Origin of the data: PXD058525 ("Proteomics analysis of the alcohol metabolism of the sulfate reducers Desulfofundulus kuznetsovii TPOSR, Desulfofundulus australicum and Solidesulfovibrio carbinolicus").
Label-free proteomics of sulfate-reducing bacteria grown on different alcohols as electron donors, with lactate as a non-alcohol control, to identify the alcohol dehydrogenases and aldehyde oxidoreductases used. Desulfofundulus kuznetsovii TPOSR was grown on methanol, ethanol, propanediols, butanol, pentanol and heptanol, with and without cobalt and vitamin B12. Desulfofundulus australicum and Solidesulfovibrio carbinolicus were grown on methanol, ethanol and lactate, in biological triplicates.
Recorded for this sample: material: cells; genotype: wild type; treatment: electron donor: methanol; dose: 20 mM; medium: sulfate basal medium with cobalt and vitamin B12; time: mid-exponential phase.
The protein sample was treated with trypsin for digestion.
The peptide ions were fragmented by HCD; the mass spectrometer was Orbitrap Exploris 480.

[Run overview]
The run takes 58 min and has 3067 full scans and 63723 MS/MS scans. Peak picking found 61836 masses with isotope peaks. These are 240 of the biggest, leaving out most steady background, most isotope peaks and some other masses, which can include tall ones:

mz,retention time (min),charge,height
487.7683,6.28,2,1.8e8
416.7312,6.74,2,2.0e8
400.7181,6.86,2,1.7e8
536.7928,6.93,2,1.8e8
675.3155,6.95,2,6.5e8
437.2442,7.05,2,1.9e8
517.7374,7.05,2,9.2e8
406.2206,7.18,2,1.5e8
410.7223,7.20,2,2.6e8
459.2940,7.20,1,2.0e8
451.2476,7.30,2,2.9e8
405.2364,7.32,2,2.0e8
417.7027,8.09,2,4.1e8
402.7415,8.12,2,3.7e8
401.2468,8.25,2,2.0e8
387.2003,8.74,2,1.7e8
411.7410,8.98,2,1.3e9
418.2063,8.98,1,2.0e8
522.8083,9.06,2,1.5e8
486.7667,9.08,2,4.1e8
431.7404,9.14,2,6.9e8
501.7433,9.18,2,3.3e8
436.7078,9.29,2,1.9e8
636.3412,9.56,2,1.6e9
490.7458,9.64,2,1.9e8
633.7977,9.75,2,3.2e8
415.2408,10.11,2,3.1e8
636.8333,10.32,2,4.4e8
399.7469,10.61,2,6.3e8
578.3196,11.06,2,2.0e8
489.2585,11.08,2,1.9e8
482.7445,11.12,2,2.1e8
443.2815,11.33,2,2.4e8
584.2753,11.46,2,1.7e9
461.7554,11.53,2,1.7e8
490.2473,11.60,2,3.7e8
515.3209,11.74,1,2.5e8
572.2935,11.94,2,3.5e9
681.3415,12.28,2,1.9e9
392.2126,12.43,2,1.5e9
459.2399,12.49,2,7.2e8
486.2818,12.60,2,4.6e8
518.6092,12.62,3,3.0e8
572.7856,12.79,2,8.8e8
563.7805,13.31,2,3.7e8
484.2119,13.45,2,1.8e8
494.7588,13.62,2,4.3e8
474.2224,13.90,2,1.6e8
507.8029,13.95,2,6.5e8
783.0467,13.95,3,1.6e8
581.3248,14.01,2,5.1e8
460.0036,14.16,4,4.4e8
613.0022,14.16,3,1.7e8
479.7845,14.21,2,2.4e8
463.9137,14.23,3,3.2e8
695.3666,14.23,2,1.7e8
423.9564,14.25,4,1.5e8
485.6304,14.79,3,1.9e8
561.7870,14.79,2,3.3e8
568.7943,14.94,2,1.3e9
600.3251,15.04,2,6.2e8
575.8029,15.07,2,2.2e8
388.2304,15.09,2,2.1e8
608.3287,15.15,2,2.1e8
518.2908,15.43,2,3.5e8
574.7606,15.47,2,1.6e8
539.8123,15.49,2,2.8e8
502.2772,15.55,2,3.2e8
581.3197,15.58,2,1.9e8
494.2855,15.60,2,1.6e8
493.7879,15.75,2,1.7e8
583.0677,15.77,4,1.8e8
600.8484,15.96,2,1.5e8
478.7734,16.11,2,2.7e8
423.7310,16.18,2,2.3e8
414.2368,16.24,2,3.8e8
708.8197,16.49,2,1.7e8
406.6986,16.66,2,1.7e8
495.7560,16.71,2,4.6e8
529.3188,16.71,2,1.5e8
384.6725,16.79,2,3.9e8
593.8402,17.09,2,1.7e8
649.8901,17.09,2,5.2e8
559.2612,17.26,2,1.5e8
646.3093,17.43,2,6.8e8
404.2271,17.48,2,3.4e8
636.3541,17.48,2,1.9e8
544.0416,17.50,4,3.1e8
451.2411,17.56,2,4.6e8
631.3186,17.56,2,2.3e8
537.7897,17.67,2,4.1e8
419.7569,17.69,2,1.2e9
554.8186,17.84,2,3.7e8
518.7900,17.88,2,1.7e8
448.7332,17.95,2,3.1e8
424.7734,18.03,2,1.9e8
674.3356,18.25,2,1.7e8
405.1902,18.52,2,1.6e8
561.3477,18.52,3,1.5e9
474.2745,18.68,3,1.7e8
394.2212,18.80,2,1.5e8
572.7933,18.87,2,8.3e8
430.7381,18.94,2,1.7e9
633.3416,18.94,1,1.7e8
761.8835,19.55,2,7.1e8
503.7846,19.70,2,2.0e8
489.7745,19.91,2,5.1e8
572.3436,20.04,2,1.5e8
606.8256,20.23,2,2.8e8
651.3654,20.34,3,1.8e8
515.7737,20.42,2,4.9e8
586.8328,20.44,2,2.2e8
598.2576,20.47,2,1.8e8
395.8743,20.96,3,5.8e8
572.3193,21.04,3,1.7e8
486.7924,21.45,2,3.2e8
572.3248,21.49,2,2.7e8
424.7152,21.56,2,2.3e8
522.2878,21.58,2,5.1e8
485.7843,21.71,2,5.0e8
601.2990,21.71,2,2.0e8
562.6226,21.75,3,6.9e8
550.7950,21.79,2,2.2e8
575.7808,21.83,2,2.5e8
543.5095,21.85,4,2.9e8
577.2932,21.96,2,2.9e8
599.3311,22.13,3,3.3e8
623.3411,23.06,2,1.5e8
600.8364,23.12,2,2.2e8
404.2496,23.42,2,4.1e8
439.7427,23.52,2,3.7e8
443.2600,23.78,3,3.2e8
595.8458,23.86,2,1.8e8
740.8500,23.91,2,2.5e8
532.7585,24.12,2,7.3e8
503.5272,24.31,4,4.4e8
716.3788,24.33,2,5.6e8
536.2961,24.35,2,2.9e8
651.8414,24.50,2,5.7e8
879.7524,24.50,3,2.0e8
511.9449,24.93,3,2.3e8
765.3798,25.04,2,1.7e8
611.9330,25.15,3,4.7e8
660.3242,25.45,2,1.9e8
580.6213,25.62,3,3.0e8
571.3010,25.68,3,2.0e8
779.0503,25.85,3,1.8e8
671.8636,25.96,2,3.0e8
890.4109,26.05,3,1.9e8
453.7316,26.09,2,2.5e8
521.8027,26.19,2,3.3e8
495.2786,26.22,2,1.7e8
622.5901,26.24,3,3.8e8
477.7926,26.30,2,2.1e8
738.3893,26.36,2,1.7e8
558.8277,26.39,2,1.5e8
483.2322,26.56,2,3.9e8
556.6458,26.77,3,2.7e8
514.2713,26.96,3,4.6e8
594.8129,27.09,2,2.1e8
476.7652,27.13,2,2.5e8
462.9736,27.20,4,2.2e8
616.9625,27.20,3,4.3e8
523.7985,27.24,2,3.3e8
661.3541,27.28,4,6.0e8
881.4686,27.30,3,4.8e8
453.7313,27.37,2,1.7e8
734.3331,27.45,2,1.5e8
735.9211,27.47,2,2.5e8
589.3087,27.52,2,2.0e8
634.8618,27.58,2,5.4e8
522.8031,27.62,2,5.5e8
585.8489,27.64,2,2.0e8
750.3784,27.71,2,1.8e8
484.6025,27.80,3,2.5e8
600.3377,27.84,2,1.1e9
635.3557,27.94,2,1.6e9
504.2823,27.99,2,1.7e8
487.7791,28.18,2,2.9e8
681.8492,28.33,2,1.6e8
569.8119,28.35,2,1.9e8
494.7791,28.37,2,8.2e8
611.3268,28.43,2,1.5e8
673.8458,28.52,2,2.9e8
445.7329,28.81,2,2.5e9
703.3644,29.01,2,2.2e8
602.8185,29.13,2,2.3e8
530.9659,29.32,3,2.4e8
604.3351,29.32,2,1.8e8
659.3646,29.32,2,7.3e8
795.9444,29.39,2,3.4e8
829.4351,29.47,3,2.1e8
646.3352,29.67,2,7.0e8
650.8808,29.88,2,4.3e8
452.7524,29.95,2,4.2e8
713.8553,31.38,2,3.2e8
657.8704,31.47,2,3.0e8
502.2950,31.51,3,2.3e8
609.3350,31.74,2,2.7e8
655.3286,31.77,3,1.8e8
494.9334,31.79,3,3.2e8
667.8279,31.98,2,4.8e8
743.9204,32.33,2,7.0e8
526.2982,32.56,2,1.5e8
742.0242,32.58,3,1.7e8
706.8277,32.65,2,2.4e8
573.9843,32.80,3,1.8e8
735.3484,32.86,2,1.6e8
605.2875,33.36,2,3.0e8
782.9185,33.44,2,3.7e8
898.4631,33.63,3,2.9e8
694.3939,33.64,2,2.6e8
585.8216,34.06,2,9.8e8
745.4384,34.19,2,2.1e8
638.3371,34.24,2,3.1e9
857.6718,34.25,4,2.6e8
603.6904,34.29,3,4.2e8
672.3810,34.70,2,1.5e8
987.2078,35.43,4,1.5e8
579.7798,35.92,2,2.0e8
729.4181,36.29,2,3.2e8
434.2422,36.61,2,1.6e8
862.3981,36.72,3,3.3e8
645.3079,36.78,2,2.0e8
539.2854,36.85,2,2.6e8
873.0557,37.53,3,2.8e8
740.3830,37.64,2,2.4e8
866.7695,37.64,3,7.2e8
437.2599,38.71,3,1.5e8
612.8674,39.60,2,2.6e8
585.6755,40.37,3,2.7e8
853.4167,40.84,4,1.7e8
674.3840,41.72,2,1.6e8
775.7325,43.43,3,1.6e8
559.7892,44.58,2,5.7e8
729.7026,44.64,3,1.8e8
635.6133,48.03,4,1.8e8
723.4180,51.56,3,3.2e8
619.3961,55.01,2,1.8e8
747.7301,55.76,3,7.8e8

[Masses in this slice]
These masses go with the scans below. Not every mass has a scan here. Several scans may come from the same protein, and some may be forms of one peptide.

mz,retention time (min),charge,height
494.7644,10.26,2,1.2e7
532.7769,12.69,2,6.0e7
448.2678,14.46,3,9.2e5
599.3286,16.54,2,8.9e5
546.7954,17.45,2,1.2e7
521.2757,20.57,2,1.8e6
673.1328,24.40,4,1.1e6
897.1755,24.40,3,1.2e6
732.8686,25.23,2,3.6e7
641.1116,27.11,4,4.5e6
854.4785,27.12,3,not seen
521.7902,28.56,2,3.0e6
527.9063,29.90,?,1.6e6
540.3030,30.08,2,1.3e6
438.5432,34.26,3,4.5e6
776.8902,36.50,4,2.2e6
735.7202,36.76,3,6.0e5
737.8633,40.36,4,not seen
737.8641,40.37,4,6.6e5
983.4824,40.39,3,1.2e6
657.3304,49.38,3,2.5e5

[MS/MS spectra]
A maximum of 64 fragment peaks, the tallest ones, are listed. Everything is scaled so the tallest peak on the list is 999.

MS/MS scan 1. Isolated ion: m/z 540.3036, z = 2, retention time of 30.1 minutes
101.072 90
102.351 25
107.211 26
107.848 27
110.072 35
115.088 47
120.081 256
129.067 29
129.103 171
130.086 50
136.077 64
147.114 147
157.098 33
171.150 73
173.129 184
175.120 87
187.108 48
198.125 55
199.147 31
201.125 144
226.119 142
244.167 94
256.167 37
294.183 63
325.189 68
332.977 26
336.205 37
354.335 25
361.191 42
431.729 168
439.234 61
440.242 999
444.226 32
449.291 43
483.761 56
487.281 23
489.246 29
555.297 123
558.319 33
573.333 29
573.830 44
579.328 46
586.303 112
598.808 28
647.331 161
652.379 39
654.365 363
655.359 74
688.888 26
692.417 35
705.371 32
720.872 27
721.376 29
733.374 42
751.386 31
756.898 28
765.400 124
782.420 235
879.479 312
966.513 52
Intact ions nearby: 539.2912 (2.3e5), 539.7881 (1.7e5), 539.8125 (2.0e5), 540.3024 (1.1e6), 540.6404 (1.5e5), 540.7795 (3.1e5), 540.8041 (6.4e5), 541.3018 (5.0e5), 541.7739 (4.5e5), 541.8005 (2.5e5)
What each peak is: 147.11 -> y1 +K | 294.18 -> y2 +F | 555.30 -> y4 +NF | 654.37 -> y5 +V | 782.42 -> y6 +Q | 879.48 -> y7 +P | 440.24 -> y7++ | 966.51 -> y8 +S | 483.76 -> y8++ | 201.13 -> b2 +LS | 129.10 -> y1-H2O | 130.09 -> y1-NH3 | 765.40 -> y6-NH3 | 431.73 -> y7-NH3++ | 173.13 -> a2 | 198.13 -> internal PQ-CO | 226.12 -> internal PQ | 325.19 -> internal PQV | 361.19 -> internal VNF | 439.23 -> internal PQVN | 489.25 -> internal QVNF | 586.30 -> internal PQVNF | 733.37 -> internal PQVNFF | 101.07 -> imm(Q) | 120.08 -> imm(F)
Suggested sequence: LSPQVNFFK
Certainty: 0.99
Lower-ranked matches: nothing close
Source protein: Orotidine 5'-phosphate decarboxylase (pyrF, A0A4P6HJK1, Solidesulfovibrio carbinolicus)

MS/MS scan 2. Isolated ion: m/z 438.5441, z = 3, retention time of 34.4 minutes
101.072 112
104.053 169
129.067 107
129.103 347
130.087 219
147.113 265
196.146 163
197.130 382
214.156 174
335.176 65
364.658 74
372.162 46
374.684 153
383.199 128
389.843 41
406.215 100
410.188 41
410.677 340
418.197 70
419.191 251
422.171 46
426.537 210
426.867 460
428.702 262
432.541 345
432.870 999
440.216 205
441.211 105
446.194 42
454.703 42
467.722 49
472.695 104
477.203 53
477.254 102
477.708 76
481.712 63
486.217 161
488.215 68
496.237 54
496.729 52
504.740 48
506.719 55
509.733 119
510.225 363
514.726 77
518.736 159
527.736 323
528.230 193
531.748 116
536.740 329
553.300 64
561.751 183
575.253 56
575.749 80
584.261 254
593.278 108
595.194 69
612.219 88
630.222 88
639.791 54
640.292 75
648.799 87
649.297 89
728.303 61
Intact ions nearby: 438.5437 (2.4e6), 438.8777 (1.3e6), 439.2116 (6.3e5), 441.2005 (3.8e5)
What each peak is: no assignments
Suggested sequence: unidentified

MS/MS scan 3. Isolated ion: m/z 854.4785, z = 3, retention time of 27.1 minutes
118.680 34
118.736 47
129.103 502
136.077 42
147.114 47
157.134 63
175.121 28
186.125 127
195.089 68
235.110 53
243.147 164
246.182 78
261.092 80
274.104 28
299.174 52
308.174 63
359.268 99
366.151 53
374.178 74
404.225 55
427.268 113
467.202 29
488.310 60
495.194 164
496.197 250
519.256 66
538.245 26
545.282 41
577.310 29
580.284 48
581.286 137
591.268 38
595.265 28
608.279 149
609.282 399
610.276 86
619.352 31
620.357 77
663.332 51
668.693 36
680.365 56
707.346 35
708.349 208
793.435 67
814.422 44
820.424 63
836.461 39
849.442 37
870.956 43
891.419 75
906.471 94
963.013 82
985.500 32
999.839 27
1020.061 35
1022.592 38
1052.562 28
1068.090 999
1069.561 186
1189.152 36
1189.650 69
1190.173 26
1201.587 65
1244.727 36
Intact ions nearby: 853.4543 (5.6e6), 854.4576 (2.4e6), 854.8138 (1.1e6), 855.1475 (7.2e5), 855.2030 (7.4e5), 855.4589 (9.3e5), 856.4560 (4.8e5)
What each peak is: 175.12 -> y1 +R | 404.23 -> y3 +QT | 519.26 -> y4 +D | 891.42 -> y8 | 820.42 -> y15++ | 870.96 -> y16++ +T | 906.47 -> y17++ +A | 963.01 -> y18++ +I | 1068.09 -> y20++ +PI | 1189.15 -> y23++ +GGK | 299.17 -> b4 | 427.27 -> b5 +K | 157.13 -> a2 | 243.15 -> internal GGK | 1189.65 -> y23++ iso1
Suggested sequence: ALGGKPIIATPGIRPLDSVADDQTR
Certainty: 0.90
Lower-ranked matches: nothing close
Source protein: Orotidine 5'-phosphate decarboxylase (pyrF, A0A4P6HJK1, Solidesulfovibrio carbinolicus)

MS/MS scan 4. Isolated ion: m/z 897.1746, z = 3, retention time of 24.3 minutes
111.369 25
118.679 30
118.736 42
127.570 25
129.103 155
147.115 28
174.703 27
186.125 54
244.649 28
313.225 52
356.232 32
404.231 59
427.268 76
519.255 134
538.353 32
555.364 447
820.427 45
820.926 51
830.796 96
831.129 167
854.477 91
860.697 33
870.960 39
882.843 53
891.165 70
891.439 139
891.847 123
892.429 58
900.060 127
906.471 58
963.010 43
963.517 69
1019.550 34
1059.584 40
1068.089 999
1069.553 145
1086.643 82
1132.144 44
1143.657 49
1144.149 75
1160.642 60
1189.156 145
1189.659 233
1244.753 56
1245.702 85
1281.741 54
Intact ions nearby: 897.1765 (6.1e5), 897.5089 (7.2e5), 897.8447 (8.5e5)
Relative to scan 3, this peptide measures about 128.09 Da heavier. Shared peaks include scan 3's y4, y8, y15++, y16++, y17++, y18++, y20++ and y23++. Moved by the same mass: scan 3's b4 to 427.27 (b5 here), b5 to 555.36 (b6 here).
What each peak is: 404.23 -> y3 +QTR | 519.26 -> y4 +D | 891.44 -> y8 | 820.43 -> y15++ | 870.96 -> y16++ +T | 906.47 -> y17++ +A | 963.01 -> y18++ +I | 1019.55 -> y19++ +I | 1068.09 -> y20++ +P | 1132.14 -> y21++ +K | 1160.64 -> y22++ +G | 1189.16 -> y23++ +G | 1245.70 -> y24++ +L | 830.80 -> y24+++ | 854.48 -> y25+++ +A | 313.23 -> b3 +KAL | 427.27 -> b5 +GG | 555.36 -> b6 +K | 900.06 -> b18++ | 1143.66 -> b23++ | 1059.58 -> y20-NH3++ | 891.17 -> precursor-H2O+++ | 186.13 -> internal GK | 356.23 -> internal LGGK | 820.93 -> y15++ iso1 | 831.13 -> y24+++ iso1 | 963.52 -> y18++ iso1 | 1144.15 -> b23++ iso1 | 1189.66 -> y23++ iso1
Suggested sequence: KALGGKPIIATPGIRPLDSVADDQTR
Certainty: 0.99
Lower-ranked matches: nothing close
Source protein: Orotidine 5'-phosphate decarboxylase (pyrF, A0A4P6HJK1, Solidesulfovibrio carbinolicus)

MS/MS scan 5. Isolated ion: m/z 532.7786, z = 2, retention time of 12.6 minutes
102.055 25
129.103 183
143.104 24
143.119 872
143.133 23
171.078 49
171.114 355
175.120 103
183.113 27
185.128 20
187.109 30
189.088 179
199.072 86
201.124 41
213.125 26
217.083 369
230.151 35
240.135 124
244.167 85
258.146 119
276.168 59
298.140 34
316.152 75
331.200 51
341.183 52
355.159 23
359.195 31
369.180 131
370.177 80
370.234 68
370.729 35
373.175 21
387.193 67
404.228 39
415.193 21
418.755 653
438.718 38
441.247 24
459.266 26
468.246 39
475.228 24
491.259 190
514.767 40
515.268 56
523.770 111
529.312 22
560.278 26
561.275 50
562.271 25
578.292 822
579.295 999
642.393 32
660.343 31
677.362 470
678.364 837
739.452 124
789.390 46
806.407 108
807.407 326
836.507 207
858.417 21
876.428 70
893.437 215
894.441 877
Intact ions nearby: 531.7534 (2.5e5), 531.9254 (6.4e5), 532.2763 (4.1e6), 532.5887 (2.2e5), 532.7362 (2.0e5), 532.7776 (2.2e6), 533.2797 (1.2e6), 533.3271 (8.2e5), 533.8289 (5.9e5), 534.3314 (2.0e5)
What each peak is: 175.12 -> y1 +R | 276.17 -> y2 +T | 404.23 -> y3 +Q | 491.26 -> y4 +S | 578.29 -> y5 +S | 677.36 -> y6 +V | 806.41 -> y7 +E | 893.44 -> y8 +S | 171.11 -> b2 +GL | 258.15 -> b3 +S | 387.19 -> b4 +E | 560.28 -> y5-H2O | 240.14 -> b3-H2O | 369.18 -> b4-H2O | 468.25 -> b5-H2O | 143.12 -> a2 | 230.15 -> a3 | 359.20 -> a4 | 298.14 -> internal SEV-H2O | 316.15 -> internal SEV | 102.06 -> imm(E) | 579.30 -> y5 iso1 | 678.36 -> y6 iso1 | 807.41 -> y7 iso1 | 894.44 -> y8 iso1
Suggested sequence: GLSEVSSQTR with an M+1 precursor
Certainty: 0.90
Lower-ranked matches: nothing close
Source protein: Bacteriocin (C3Y92_07770, A0A4P6HJ62, Solidesulfovibrio carbinolicus)
Further peaks fit a co-eluting peptide: TKPPLGTPVR/2 at m/z 533.33, with 529.31 -> y5 | 642.39 -> y6 | 739.45 -> y7 | 836.51 -> y8

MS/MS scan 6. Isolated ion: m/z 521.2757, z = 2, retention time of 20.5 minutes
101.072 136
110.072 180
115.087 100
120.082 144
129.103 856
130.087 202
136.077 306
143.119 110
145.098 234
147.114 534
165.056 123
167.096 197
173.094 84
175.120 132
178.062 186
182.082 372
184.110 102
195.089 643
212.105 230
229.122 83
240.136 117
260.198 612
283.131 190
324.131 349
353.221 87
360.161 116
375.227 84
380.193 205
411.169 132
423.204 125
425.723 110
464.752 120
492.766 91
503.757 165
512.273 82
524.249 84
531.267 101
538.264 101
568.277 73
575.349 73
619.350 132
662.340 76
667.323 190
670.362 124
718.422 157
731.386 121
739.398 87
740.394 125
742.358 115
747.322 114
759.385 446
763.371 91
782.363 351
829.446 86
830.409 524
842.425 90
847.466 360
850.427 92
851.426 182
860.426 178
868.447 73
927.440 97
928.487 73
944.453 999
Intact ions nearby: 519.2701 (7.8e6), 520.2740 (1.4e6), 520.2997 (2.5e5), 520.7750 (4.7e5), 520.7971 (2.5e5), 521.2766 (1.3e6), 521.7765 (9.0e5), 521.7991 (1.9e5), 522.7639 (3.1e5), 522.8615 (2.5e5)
What each peak is: 147.11 -> y1 +K | 260.20 -> y2 +L | 375.23 -> y3 +D | 619.35 -> y5 +ML | 718.42 -> y6 +V | 847.47 -> y7 +E | 492.77 -> y8++ +H | 195.09 -> b2 +GH | 324.13 -> b3 +E | 423.20 -> b4 +V | 212.11 -> b4++ | 667.32 -> b6 +ML | 782.36 -> b7 +D | 129.10 -> y1-H2O | 130.09 -> y1-NH3 | 829.45 -> y7-H2O | 167.10 -> a2 | 512.27 -> precursor-H2O++ | 360.16 -> internal EVM | 110.07 -> imm(H)
Suggested sequence: GHEVMLDLK
Certainty: 0.99
Lower-ranked matches: nothing close
Source protein: Orotidine 5'-phosphate decarboxylase (pyrF, A0A4P6HJK1, Solidesulfovibrio carbinolicus)

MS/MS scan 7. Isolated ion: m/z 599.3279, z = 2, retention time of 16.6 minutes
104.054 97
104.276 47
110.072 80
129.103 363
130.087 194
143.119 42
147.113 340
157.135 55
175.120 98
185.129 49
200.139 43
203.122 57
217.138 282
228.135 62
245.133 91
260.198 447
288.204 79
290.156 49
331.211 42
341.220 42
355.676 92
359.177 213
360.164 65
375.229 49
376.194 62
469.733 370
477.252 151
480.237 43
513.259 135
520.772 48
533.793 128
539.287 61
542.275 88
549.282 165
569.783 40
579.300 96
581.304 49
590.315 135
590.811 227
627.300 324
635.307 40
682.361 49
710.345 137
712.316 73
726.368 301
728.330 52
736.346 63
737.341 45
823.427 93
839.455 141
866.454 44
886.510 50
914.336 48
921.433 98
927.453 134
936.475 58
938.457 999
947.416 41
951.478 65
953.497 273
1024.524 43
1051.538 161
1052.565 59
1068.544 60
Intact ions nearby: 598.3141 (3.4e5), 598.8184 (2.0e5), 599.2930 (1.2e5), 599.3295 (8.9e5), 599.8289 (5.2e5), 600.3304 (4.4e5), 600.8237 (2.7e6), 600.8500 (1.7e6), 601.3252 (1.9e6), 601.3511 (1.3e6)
Relative to scan 6, this peptide measures about 156.10 Da heavier. Recurring here: that scan's y1, y2 and y3. Moved by the same mass, divided by the ion's charge: that scan's b3 to 480.24 (b4 here), b4 to 579.30 (b5 here), b4++ to 290.16 (b5++ here), b6 to 823.43 (b7 here), b7 to 938.46 (b8 here).
What each peak is: 147.11 -> y1 +K | 260.20 -> y2 +L | 375.23 -> y3 +D | 480.24 -> b4 | 579.30 -> b5 +V | 290.16 -> b5++ | 710.35 -> b6 +M | 355.68 -> b6++ | 823.43 -> b7 +L | 938.46 -> b8 +D | 469.73 -> b8++ | 1051.54 -> b9 +L | 129.10 -> y1-H2O | 130.09 -> y1-NH3 | 1024.52 -> y9-NH3 | 921.43 -> b8-NH3 | 590.32 -> precursor-H2O++ | 590.81 -> precursor-NH3++ | 360.16 -> internal EVM | 104.05 -> imm(M) | 110.07 -> imm(H)
Suggested sequence: RGHEVMLDLK
Certainty: 0.99
Lower-ranked matches: nothing close
Source protein: Orotidine 5'-phosphate decarboxylase (pyrF, A0A4P6HJK1, Solidesulfovibrio carbinolicus)
Further peaks fit a co-eluting peptide: MLNLVNHGSGR/2 at m/z 599.31, with 175.12 -> y1 | 245.13 -> b2 | 359.18 -> b3 | 376.19 -> y4 | 513.26 -> y5 | 627.30 -> y6 | 726.37 -> y7 | 839.46 -> y8 | 953.50 -> y9

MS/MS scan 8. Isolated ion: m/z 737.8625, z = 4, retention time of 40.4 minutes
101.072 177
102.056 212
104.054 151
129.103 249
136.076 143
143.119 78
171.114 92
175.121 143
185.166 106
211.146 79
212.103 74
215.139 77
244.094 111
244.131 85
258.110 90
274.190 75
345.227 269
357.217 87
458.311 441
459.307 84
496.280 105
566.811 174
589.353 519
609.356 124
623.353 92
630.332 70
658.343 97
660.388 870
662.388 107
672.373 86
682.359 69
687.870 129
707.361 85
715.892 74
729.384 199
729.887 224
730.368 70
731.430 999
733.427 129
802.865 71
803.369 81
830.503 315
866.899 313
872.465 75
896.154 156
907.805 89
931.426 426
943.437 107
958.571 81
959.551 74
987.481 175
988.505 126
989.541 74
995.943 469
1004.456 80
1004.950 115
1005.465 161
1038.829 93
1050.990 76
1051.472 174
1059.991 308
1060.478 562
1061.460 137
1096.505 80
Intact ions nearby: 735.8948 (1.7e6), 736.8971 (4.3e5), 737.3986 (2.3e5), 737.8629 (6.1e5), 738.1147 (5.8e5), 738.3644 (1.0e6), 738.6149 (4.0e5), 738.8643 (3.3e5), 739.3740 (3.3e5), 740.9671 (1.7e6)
What each peak is: 175.12 -> y1 +R | 274.19 -> y2 +V | 345.23 -> y3 +A | 458.31 -> y4 +L | 589.35 -> y5 +M | 660.39 -> y6 +A | 731.43 -> y7 +A | 830.50 -> y8 +V | 958.57 -> y9 +Q | 244.13 -> b2 +DK | 357.22 -> b3 +L | 658.34 -> b6 +EAT | 872.47 -> b8 +TL | 802.87 -> b14++ | 866.90 -> b15++ +Q | 931.43 -> b16++ +E | 995.94 -> b17++ +E | 1059.99 -> b18++ +Q | 1051.47 -> b18-NH3++ | 143.12 -> internal VA-CO | 171.11 -> internal VA | 215.14 -> internal TL | 258.11 -> internal QE | 101.07 -> imm(Q) | 102.06 -> imm(E) | 104.05 -> imm(M) | 136.08 -> imm(Y) | 803.37 -> b14++ iso1
Suggested sequence: DKLEATTLDMADHYQEEQVAAMLAVR
Certainty: 0.99
Lower-ranked matches: nothing close
Source protein: Enoyl-CoA hydratase/isomerase family protein (C3Y92_15150, A0A4P6HMN6, Solidesulfovibrio carbinolicus)

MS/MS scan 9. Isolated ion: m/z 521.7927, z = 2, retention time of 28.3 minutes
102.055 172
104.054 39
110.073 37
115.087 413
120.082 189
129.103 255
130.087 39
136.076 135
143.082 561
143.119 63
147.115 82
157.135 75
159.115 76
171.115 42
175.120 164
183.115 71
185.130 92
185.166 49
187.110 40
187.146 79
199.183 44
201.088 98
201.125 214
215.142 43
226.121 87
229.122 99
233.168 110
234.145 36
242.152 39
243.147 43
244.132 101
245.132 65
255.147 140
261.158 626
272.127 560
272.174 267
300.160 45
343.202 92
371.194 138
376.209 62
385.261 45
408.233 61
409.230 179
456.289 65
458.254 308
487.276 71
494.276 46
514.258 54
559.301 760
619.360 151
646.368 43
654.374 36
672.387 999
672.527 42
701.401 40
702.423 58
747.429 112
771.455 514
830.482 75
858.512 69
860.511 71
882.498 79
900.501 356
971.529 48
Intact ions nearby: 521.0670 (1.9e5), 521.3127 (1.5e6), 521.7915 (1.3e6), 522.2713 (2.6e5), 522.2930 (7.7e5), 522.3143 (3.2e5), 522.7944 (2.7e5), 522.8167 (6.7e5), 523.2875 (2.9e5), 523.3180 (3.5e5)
What each peak is: 175.12 -> y1 +R | 272.17 -> y2 +P | 458.25 -> y3 +W | 559.30 -> y4 +T | 672.39 -> y5 +L | 771.46 -> y6 +V | 900.50 -> y7 +E | 971.53 -> y8 +A | 143.08 -> b2 +AA | 272.13 -> b3 +E | 371.19 -> b4 +V | 255.15 -> y2-NH3 | 654.37 -> y5-H2O | 115.09 -> a2 | 244.13 -> a3 | 343.20 -> a4 | 187.15 -> internal LT-CO | 201.09 -> internal AE | 201.13 -> internal EV-CO | 215.14 -> internal LT | 229.12 -> internal EV | 300.16 -> internal AEV | 102.06 -> imm(E)
Suggested sequence: AAEVLTWPR
Certainty: 0.99
Lower-ranked matches: nothing close
Source protein: Enoyl-CoA hydratase/isomerase family protein (C3Y92_15150, A0A4P6HMN6, Solidesulfovibrio carbinolicus)

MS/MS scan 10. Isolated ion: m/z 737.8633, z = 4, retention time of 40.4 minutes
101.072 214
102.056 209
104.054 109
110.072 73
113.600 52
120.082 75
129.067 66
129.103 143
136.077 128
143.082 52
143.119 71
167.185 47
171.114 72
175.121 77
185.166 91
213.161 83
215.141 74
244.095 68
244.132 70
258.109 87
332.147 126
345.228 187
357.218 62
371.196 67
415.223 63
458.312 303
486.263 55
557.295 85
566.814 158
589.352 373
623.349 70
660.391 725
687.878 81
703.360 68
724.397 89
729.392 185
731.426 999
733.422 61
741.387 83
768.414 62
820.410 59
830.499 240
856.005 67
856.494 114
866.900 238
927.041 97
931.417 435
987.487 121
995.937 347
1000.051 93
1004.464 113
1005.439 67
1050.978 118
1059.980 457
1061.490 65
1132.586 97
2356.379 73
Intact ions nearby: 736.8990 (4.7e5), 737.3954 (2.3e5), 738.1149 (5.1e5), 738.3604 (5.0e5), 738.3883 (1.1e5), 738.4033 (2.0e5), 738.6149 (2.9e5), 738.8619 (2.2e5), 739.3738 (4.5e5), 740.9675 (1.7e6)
Same precursor as scan 8 and at about the same time. The peaks in common include scan 8's b18++, y1, y3, y4, y5, y6, y7 and y8.
What each peak is: 175.12 -> y1 +R | 345.23 -> y3 +AV | 458.31 -> y4 +L | 589.35 -> y5 +M | 660.39 -> y6 +A | 731.43 -> y7 +A | 830.50 -> y8 +V | 244.13 -> b2 +DK | 357.22 -> b3 +L | 486.26 -> b4 +E | 557.30 -> b5 +A | 987.49 -> b9 | 866.90 -> b15++ | 931.42 -> b16++ +E | 995.94 -> b17++ +E | 1059.98 -> b18++ +Q | 741.39 -> b7-H2O | 371.20 -> b7-H2O++ | 1050.98 -> b18-H2O++ | 143.08 -> internal AA | 143.12 -> internal VA-CO | 171.11 -> internal VA | 215.14 -> internal TL | 258.11 -> internal QE | 415.22 -> internal LEAT | 101.07 -> imm(Q) | 102.06 -> imm(E) | 104.05 -> imm(M) | 110.07 -> imm(H) | 136.08 -> imm(Y)
Suggested sequence: DKLEATTLDMADHYQEEQVAAMLAVR
Certainty: 0.99
Lower-ranked matches: nothing close
Source protein: Enoyl-CoA hydratase/isomerase family protein (C3Y92_15150, A0A4P6HMN6, Solidesulfovibrio carbinolicus)

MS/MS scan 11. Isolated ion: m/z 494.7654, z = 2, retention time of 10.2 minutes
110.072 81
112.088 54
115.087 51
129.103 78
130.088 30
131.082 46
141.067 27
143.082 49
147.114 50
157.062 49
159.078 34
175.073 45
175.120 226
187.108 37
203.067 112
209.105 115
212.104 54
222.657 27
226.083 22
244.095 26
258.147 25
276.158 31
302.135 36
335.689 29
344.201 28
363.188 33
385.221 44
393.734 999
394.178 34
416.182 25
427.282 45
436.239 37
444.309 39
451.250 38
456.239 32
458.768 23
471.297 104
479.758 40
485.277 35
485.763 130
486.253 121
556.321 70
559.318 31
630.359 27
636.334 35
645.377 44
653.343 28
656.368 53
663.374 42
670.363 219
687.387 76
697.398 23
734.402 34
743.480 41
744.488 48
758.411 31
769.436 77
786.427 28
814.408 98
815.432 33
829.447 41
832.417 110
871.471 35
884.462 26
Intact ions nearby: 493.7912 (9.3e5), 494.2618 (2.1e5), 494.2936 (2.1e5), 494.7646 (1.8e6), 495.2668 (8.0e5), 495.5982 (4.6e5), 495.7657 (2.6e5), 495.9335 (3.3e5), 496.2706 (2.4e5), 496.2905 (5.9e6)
What each peak is: 175.12 -> y1 +R | 444.31 -> y3 +LR | 687.39 -> y5 +NE | 344.20 -> y5++ | 393.73 -> y6++ +V | 451.25 -> y7++ +D | 203.07 -> b2 +SD | 302.14 -> b3 +V | 416.18 -> b4 +N | 814.41 -> b7 +ELR | 427.28 -> y3-NH3 | 556.32 -> y4-NH3 | 670.36 -> y5-NH3 | 335.69 -> y5-NH3++ | 769.44 -> y6-NH3 | 385.22 -> y6-NH3++ | 884.46 -> y7-NH3 | 175.07 -> a2 | 485.76 -> precursor-H2O++ | 486.25 -> precursor-NH3++ | 226.08 -> internal NE-H2O | 244.10 -> internal NE | 112.09 -> imm(R-NH3)
Suggested sequence: SDVNELRR
Certainty: 0.95
Lower-ranked matches: nothing close
Source protein: Enoyl-CoA hydratase/isomerase family protein (C3Y92_15150, A0A4P6HMN6, Solidesulfovibrio carbinolicus)

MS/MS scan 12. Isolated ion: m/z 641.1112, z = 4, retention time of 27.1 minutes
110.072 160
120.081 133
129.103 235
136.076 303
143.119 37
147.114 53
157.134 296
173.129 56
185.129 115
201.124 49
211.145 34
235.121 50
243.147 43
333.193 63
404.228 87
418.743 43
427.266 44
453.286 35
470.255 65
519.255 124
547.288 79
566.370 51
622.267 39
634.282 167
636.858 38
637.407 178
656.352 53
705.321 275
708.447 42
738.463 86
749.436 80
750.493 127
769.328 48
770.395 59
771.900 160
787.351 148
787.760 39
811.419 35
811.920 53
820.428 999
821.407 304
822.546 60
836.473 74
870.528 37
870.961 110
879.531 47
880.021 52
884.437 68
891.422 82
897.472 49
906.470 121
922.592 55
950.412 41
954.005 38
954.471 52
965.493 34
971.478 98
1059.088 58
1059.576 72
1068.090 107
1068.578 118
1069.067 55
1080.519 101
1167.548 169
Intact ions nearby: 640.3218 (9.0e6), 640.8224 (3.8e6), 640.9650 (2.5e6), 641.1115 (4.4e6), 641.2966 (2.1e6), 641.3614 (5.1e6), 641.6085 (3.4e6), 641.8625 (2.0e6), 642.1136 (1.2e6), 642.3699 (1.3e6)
Same neutral mass as scan 3, at another charge and at about the same time. The peaks in common include that scan's b5, y3, y4, y8, y15++, y17++ and y20++.
What each peak is: 404.23 -> y3 +QTR | 519.26 -> y4 +D | 634.28 -> y5 +D | 705.32 -> y6 +A | 891.42 -> y8 +SV | 771.90 -> y14++ | 820.43 -> y15++ +P | 547.29 -> y15+++ | 906.47 -> y17++ +AT | 1068.09 -> y20++ +PII | 185.13 -> b2 +AL | 427.27 -> b5 +GGK | 637.41 -> b7 +PI | 750.49 -> b8 +I | 811.42 -> y15-H2O++ | 811.92 -> y15-NH3++ | 897.47 -> y17-H2O++ | 954.01 -> y18-H2O++ | 1059.58 -> y20-NH3++ | 157.13 -> a2 | 636.86 -> precursor-NH3++++ | 211.15 -> internal PI | 243.15 -> internal GGK
Suggested sequence: ALGGKPIIATPGIRPLDSVADDQTR
Certainty: 0.99
Lower-ranked matches: nothing close
Source protein: Orotidine 5'-phosphate decarboxylase (pyrF, A0A4P6HJK1, Solidesulfovibrio carbinolicus)
Further peaks fit a co-eluting peptide: HPEFEFYSNNSVHWK/3 at m/z 640.96, with 147.11 -> y1 | 235.12 -> b2 | 333.19 -> y2 | 470.26 -> y3 | 656.35 -> y5 | 770.40 -> y6 | 884.44 -> y7 | 950.41 -> b7 | 971.48 -> y8

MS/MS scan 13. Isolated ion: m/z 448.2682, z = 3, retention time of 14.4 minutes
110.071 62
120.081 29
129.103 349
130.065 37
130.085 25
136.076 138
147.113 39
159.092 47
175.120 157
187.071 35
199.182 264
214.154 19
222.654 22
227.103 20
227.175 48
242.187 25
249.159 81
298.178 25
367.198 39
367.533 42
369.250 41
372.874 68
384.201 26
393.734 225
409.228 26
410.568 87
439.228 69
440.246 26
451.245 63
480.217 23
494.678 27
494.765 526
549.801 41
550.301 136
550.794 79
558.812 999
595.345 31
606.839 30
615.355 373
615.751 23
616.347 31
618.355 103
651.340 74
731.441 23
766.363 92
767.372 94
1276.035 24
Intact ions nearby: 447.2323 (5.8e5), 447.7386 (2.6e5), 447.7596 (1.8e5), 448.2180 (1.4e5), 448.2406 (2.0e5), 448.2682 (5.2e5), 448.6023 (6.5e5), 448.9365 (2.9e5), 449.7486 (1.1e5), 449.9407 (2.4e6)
Against scan 11, the neutral mass is about 354.27 Da heavier. The peaks in common include scan 11's y1, y6++ and y7++.
What each peak is: 175.12 -> y1 +R | 222.65 -> y3++ +LR | 393.73 -> y6++ +VNE | 451.25 -> y7++ +D | 494.77 -> y8++ +S | 558.81 -> y9++ +K | 372.87 -> y9+++ | 615.36 -> y10++ +L | 410.57 -> y10+++ | 227.18 -> b2 +LL | 549.80 -> y9-H2O++ | 550.30 -> y9-NH3++ | 606.84 -> y10-NH3++ | 199.18 -> a2 | 242.19 -> internal LK
Suggested sequence: LLKSDVNELRR
Certainty: 0.99
Lower-ranked matches: nothing close
Source protein: Enoyl-CoA hydratase/isomerase family protein (C3Y92_15150, A0A4P6HMN6, Solidesulfovibrio carbinolicus)

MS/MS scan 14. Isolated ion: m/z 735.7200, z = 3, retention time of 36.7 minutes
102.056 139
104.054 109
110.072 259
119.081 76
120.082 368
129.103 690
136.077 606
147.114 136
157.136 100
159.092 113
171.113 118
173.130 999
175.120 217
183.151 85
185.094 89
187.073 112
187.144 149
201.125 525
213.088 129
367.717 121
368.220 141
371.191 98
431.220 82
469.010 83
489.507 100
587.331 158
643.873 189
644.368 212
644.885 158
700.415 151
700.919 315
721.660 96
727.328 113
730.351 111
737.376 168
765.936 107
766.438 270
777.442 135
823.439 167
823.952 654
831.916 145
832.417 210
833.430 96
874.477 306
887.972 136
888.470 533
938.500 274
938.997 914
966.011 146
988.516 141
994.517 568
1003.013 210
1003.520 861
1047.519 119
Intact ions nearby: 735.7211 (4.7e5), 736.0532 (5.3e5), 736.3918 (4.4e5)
What each peak is: 175.12 -> y1 +R | 587.33 -> y10++ | 643.87 -> y11++ +L | 700.42 -> y12++ +L | 765.94 -> y13++ +M | 887.97 -> y15++ +ED | 938.50 -> y16++ +T | 1003.01 -> y17++ +E | 201.13 -> b2 +SL | 431.22 -> b4 +ET | 173.13 -> a2 | 102.06 -> imm(E) | 104.05 -> imm(M) | 120.08 -> imm(F)
Suggested sequence: SLETEDMLLLNRVNSPAFR
Certainty: 0.99
Lower-ranked matches: nothing close
Source protein: Enoyl-CoA hydratase/isomerase family protein (C3Y92_15150, A0A4P6HMN6, Solidesulfovibrio carbinolicus)

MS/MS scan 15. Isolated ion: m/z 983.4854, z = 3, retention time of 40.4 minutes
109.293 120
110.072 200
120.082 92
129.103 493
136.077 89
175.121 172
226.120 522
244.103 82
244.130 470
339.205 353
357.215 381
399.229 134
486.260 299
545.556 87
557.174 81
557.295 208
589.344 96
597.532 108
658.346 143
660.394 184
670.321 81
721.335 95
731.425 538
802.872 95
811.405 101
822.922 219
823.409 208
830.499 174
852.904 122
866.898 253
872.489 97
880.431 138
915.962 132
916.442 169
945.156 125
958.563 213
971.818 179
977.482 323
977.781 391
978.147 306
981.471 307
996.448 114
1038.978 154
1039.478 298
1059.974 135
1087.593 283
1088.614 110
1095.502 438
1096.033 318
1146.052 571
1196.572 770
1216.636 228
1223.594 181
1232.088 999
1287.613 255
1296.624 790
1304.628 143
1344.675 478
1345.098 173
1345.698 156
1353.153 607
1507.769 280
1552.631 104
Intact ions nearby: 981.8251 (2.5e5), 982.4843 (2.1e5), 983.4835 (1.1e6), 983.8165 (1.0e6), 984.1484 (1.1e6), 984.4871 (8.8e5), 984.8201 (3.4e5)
The same neutral mass as scan 10, at another charge and at about the same time. The peaks in common include that scan's b5, b15++, b18++, y1, y5, y6, y7 and y8.
What each peak is: 175.12 -> y1 +R | 589.34 -> y5 | 660.39 -> y6 +A | 731.43 -> y7 +A | 830.50 -> y8 +V | 958.56 -> y9 +Q | 1087.59 -> y10 +E | 1216.64 -> y11 +E | 1344.68 -> y12 +Q | 1507.77 -> y13 +Y | 822.92 -> y14++ +H | 880.43 -> y15++ +D | 915.96 -> y16++ +A | 981.47 -> y17++ +M | 1038.98 -> y18++ +D | 1095.50 -> y19++ +L | 1146.05 -> y20++ +T | 1196.57 -> y21++ +T | 1232.09 -> y22++ +A | 1296.62 -> y23++ +E | 1353.15 -> y24++ +L | 244.13 -> b2 +DK | 357.22 -> b3 +L | 486.26 -> b4 +E | 557.30 -> b5 +A | 658.35 -> b6 +T | 872.49 -> b8 +TL | 1304.63 -> b12 | 721.34 -> b13++ +H | 802.87 -> b14++ +Y | 866.90 -> b15++ +Q | 1059.97 -> b18++ +EEQ | 1223.59 -> y22-NH3++ | 1287.61 -> y23-H2O++ | 226.12 -> b2-H2O | 339.21 -> b3-H2O | 977.48 -> precursor-H2O+++ | 110.07 -> imm(H) | 136.08 -> imm(Y) | 1039.48 -> y18++ iso1
Suggested sequence: DKLEATTLDMADHYQEEQVAAMLAVR
Certainty: 0.99
Lower-ranked matches: nothing close
Source protein: Enoyl-CoA hydratase/isomerase family protein (C3Y92_15150, A0A4P6HMN6, Solidesulfovibrio carbinolicus)

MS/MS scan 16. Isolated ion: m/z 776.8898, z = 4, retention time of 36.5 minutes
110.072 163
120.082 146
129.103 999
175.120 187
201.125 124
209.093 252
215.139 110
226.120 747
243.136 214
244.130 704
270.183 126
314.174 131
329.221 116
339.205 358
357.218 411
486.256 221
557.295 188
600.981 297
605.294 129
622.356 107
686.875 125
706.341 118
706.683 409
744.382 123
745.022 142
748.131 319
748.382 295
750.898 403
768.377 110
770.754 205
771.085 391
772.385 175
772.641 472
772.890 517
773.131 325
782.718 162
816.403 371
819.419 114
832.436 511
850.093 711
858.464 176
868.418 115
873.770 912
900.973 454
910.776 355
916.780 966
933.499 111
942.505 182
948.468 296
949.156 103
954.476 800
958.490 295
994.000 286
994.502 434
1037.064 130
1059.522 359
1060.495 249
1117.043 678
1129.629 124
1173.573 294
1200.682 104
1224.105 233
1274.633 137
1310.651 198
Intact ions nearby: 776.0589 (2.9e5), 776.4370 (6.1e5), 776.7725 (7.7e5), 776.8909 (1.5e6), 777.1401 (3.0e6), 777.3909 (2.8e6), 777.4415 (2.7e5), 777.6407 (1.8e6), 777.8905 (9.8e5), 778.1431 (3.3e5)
Relative to scan 15, this peptide measures about 156.10 Da heavier. The peaks in common include that scan's b2, b3, b4, b5 and y1. Shifted by that mass, divided by the ion's charge: scan 15's y14++ to 900.97 (y15++ here), y15++ to 958.49 (y16++ here), y16++ to 994.00 (y17++ here), y17++ to 1059.52 (y18++ here), y18++ to 1117.04 (y19++ here).
What each peak is: 175.12 -> y1 +R | 622.36 -> y11++ | 686.88 -> y12++ +E | 750.90 -> y13++ +Q | 832.44 -> y14++ +Y | 900.97 -> y15++ +H | 600.98 -> y15+++ | 958.49 -> y16++ +D | 994.00 -> y17++ +A | 1059.52 -> y18++ +M | 706.68 -> y18+++ | 1117.04 -> y19++ +D | 745.02 -> y19+++ | 1173.57 -> y20++ +L | 782.72 -> y20+++ | 1224.11 -> y21++ +T | 816.40 -> y21+++ | 1274.63 -> y22++ +T | 850.09 -> y22+++ | 873.77 -> y23+++ +A | 916.78 -> y24+++ +E | 954.48 -> y25+++ +L | 748.13 -> y26++++ +K | 244.13 -> b2 +DK | 357.22 -> b3 +L | 486.26 -> b4 +E | 557.30 -> b5 +A | 226.12 -> b2-H2O | 339.21 -> b3-H2O | 329.22 -> a3 | 772.39 -> precursor-H2O++++ | 772.64 -> precursor-NH3++++ | 215.14 -> internal TL | 243.14 -> internal LE | 314.17 -> internal LEA | 110.07 -> imm(H) | 748.38 -> y26++++ iso1 | 772.89 -> precursor-NH3++++ iso1 | 994.50 -> y17++ iso1
Suggested sequence: DKLEATTLDMADHYQEEQVAAMLAVRR
Certainty: 0.99
Lower-ranked matches: nothing close
Source protein: Enoyl-CoA hydratase/isomerase family protein (C3Y92_15150, A0A4P6HMN6, Solidesulfovibrio carbinolicus)

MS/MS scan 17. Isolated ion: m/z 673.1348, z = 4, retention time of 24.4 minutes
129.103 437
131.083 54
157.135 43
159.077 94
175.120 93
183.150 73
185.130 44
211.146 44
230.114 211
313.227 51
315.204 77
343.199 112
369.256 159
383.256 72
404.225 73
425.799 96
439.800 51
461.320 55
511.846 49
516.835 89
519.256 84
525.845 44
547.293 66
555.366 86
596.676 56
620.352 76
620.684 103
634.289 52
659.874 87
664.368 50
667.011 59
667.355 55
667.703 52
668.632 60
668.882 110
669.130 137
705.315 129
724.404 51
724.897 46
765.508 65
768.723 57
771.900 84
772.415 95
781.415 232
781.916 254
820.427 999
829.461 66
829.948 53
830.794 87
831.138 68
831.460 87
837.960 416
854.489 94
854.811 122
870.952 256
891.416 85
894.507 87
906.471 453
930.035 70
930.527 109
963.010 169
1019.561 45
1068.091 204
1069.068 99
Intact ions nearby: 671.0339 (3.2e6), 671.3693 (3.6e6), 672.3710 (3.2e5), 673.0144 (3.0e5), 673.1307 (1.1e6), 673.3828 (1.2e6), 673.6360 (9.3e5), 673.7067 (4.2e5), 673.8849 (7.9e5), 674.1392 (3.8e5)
The same neutral mass as scan 4, at another charge and at about the same time. Shared peaks include that scan's y15++, y16++, y17++, y18++, y19++, y20++, y24+++ and y25+++.
What each peak is: 175.12 -> y1 +R | 404.23 -> y3 +QT | 519.26 -> y4 +D | 634.29 -> y5 +D | 705.32 -> y6 +A | 891.42 -> y8 +SV | 771.90 -> y14++ | 820.43 -> y15++ +P | 547.29 -> y15+++ | 870.95 -> y16++ +T | 906.47 -> y17++ +A | 963.01 -> y18++ +I | 1019.56 -> y19++ +I | 1068.09 -> y20++ +P | 830.79 -> y24+++ | 854.49 -> y25+++ +A | 313.23 -> b3 +KAL | 555.37 -> b6 +GGK | 765.51 -> b8 +PI | 383.26 -> b8++ | 439.80 -> b9++ +I | 525.85 -> b11++ +AT | 516.84 -> b11-H2O++ | 668.63 -> precursor-H2O++++ | 668.88 -> precursor-NH3++++ | 157.14 -> internal AL-CO | 183.15 -> internal PI-CO | 185.13 -> internal AL | 211.15 -> internal PI | 230.11 -> internal QT | 669.13 -> precursor-NH3++++ iso1
Suggested sequence: KALGGKPIIATPGIRPLDSVADDQTR
Certainty: 0.99
Lower-ranked matches: nothing close
Source protein: Orotidine 5'-phosphate decarboxylase (pyrF, A0A4P6HJK1, Solidesulfovibrio carbinolicus)

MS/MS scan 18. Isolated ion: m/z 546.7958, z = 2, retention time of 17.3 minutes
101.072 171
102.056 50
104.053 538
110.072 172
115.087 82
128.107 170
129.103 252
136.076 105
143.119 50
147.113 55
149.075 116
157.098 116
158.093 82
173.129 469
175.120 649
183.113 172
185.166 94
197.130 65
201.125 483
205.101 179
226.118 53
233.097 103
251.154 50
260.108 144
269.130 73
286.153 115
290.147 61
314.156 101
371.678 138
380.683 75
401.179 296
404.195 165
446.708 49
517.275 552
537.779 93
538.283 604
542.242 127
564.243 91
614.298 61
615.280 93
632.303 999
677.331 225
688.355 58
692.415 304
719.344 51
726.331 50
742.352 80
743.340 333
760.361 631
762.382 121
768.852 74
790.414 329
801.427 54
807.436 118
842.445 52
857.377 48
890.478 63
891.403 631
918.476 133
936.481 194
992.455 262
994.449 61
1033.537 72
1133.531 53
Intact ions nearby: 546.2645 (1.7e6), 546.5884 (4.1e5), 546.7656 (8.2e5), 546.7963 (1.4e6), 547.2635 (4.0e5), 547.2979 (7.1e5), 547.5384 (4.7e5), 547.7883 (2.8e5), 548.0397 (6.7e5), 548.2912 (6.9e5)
What each peak is: 175.12 -> y1 +R | 692.42 -> y5 | 807.44 -> y6 +D | 936.48 -> y7 +E | 286.15 -> b2 +RE | 401.18 -> b3 +D | 564.24 -> b4 +Y | 677.33 -> b5 +L | 790.41 -> b6 +L | 918.48 -> b7 +Q | 158.09 -> y1-NH3 | 269.13 -> b2-NH3 | 890.48 -> a7 | 538.28 -> precursor-NH3++ | 101.07 -> imm(Q) | 102.06 -> imm(E) | 136.08 -> imm(Y)
Suggested sequence: REDYLLQR
Certainty: 0.99
Lower-ranked matches: nothing close
Source protein: Enoyl-CoA hydratase/isomerase family protein (C3Y92_15150, A0A4P6HMN6, Solidesulfovibrio carbinolicus)

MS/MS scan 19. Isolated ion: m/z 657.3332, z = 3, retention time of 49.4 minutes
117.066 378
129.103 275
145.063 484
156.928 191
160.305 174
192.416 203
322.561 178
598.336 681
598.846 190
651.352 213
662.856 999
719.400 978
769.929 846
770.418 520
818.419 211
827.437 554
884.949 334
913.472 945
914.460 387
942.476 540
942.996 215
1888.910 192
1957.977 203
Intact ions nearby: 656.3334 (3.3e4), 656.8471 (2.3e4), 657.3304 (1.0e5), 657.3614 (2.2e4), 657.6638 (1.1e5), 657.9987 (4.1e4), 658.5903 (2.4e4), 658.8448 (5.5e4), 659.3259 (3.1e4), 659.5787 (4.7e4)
What each peak is: 598.34 -> y10++ | 662.86 -> y11++ +E | 719.40 -> y12++ +L | 769.93 -> y13++ +T | 827.44 -> y14++ +D | 884.95 -> y15++ +D | 913.47 -> y16++ +G | 145.06 -> b2 +SG | 818.42 -> y14-H2O++ | 117.07 -> a2
Suggested sequence: SGGDDTLEFFEALIGSRR
Certainty: 0.90
Lower-ranked matches: nothing close
Source protein: Enoyl-CoA hydratase/isomerase family protein (C3Y92_15150, A0A4P6HMN6, Solidesulfovibrio carbinolicus)

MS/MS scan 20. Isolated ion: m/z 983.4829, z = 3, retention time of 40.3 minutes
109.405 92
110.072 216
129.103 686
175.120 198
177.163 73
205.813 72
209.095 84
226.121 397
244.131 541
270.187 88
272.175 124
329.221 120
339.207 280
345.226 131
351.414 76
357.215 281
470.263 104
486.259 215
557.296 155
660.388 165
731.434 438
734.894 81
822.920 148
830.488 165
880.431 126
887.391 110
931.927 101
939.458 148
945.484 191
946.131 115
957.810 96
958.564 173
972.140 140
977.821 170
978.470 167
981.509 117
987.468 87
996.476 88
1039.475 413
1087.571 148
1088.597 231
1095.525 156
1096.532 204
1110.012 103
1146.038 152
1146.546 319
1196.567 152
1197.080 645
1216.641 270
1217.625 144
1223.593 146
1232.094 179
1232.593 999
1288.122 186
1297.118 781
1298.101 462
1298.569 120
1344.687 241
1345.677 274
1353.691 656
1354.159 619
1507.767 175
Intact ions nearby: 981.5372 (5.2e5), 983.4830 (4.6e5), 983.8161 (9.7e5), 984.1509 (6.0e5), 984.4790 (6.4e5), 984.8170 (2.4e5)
Same neutral mass as scan 10, in a different charge state and at about the same time. Recurring here: that scan's b3, b4, b5, y1, y3, y6, y7 and y8.
What each peak is: 175.12 -> y1 +R | 345.23 -> y3 +AV | 660.39 -> y6 +AML | 731.43 -> y7 +A | 830.49 -> y8 +V | 958.56 -> y9 +Q | 1216.64 -> y11 +EE | 1344.69 -> y12 +Q | 1507.77 -> y13 +Y | 822.92 -> y14++ +H | 880.43 -> y15++ +D | 1095.53 -> y19++ | 1146.04 -> y20++ +T | 1196.57 -> y21++ +T | 1232.09 -> y22++ +A | 244.13 -> b2 +DK | 357.22 -> b3 +L | 486.26 -> b4 +E | 557.30 -> b5 +A | 1223.59 -> y22-NH3++ | 1288.12 -> y23-NH3++ | 226.12 -> b2-H2O | 339.21 -> b3-H2O | 329.22 -> a3 | 977.82 -> precursor-NH3+++ | 110.07 -> imm(H) | 1146.55 -> y20++ iso1
Suggested sequence: DKLEATTLDMADHYQEEQVAAMLAVR
Certainty: 0.99
Lower-ranked matches: nothing close
Source protein: Enoyl-CoA hydratase/isomerase family protein (C3Y92_15150, A0A4P6HMN6, Solidesulfovibrio carbinolicus)

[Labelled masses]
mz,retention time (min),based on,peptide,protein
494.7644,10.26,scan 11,SDVNELRR,Enoyl-CoA hydratase/isomerase family protein (A0A4P6HMN6)
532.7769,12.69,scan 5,GLSEVSSQTR with an M+1 precursor,Bacteriocin (A0A4P6HJ62)
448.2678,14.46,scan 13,LLKSDVNELRR,Enoyl-CoA hydratase/isomerase family protein (A0A4P6HMN6)
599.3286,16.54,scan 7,RGHEVMLDLK,pyrF
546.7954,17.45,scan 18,REDYLLQR,Enoyl-CoA hydratase/isomerase family protein (A0A4P6HMN6)
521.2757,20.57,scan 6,GHEVMLDLK,pyrF
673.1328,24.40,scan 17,KALGGKPIIATPGIRPLDSVADDQTR,pyrF
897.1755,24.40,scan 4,KALGGKPIIATPGIRPLDSVADDQTR,pyrF
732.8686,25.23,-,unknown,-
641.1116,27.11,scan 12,ALGGKPIIATPGIRPLDSVADDQTR,pyrF
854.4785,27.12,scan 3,ALGGKPIIATPGIRPLDSVADDQTR,pyrF
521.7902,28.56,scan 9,AAEVLTWPR,Enoyl-CoA hydratase/isomerase family protein (A0A4P6HMN6)
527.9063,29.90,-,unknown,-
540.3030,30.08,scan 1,LSPQVNFFK,pyrF
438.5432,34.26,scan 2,unknown,-
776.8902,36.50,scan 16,DKLEATTLDMADHYQEEQVAAMLAVRR,Enoyl-CoA hydratase/isomerase family protein (A0A4P6HMN6)
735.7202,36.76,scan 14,SLETEDMLLLNRVNSPAFR,Enoyl-CoA hydratase/isomerase family protein (A0A4P6HMN6)
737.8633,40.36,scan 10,DKLEATTLDMADHYQEEQVAAMLAVR,Enoyl-CoA hydratase/isomerase family protein (A0A4P6HMN6)
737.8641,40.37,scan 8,DKLEATTLDMADHYQEEQVAAMLAVR,Enoyl-CoA hydratase/isomerase family protein (A0A4P6HMN6)
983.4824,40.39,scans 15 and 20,DKLEATTLDMADHYQEEQVAAMLAVR,Enoyl-CoA hydratase/isomerase family protein (A0A4P6HMN6)
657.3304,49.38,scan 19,SGGDDTLEFFEALIGSRR,Enoyl-CoA hydratase/isomerase family protein (A0A4P6HMN6)

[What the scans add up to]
- Scans 1, 3, 4, 6, 7, 12 and 17: 5 peptides of Orotidine 5'-phosphate decarboxylase (pyrF, A0A4P6HJK1, Solidesulfovibrio carbinolicus). These scans cover residues 29-37, 57-66 and 164-189 of its 228 residues.
- Scans 8, 9, 10, 11, 13, 14, 15, 16, 18, 19 and 20: 8 peptides of Enoyl-CoA hydratase/isomerase family protein (C3Y92_15150, A0A4P6HMN6, Solidesulfovibrio carbinolicus). These scans cover residues 69-93, 170-178 and 197-253 of its 265 residues.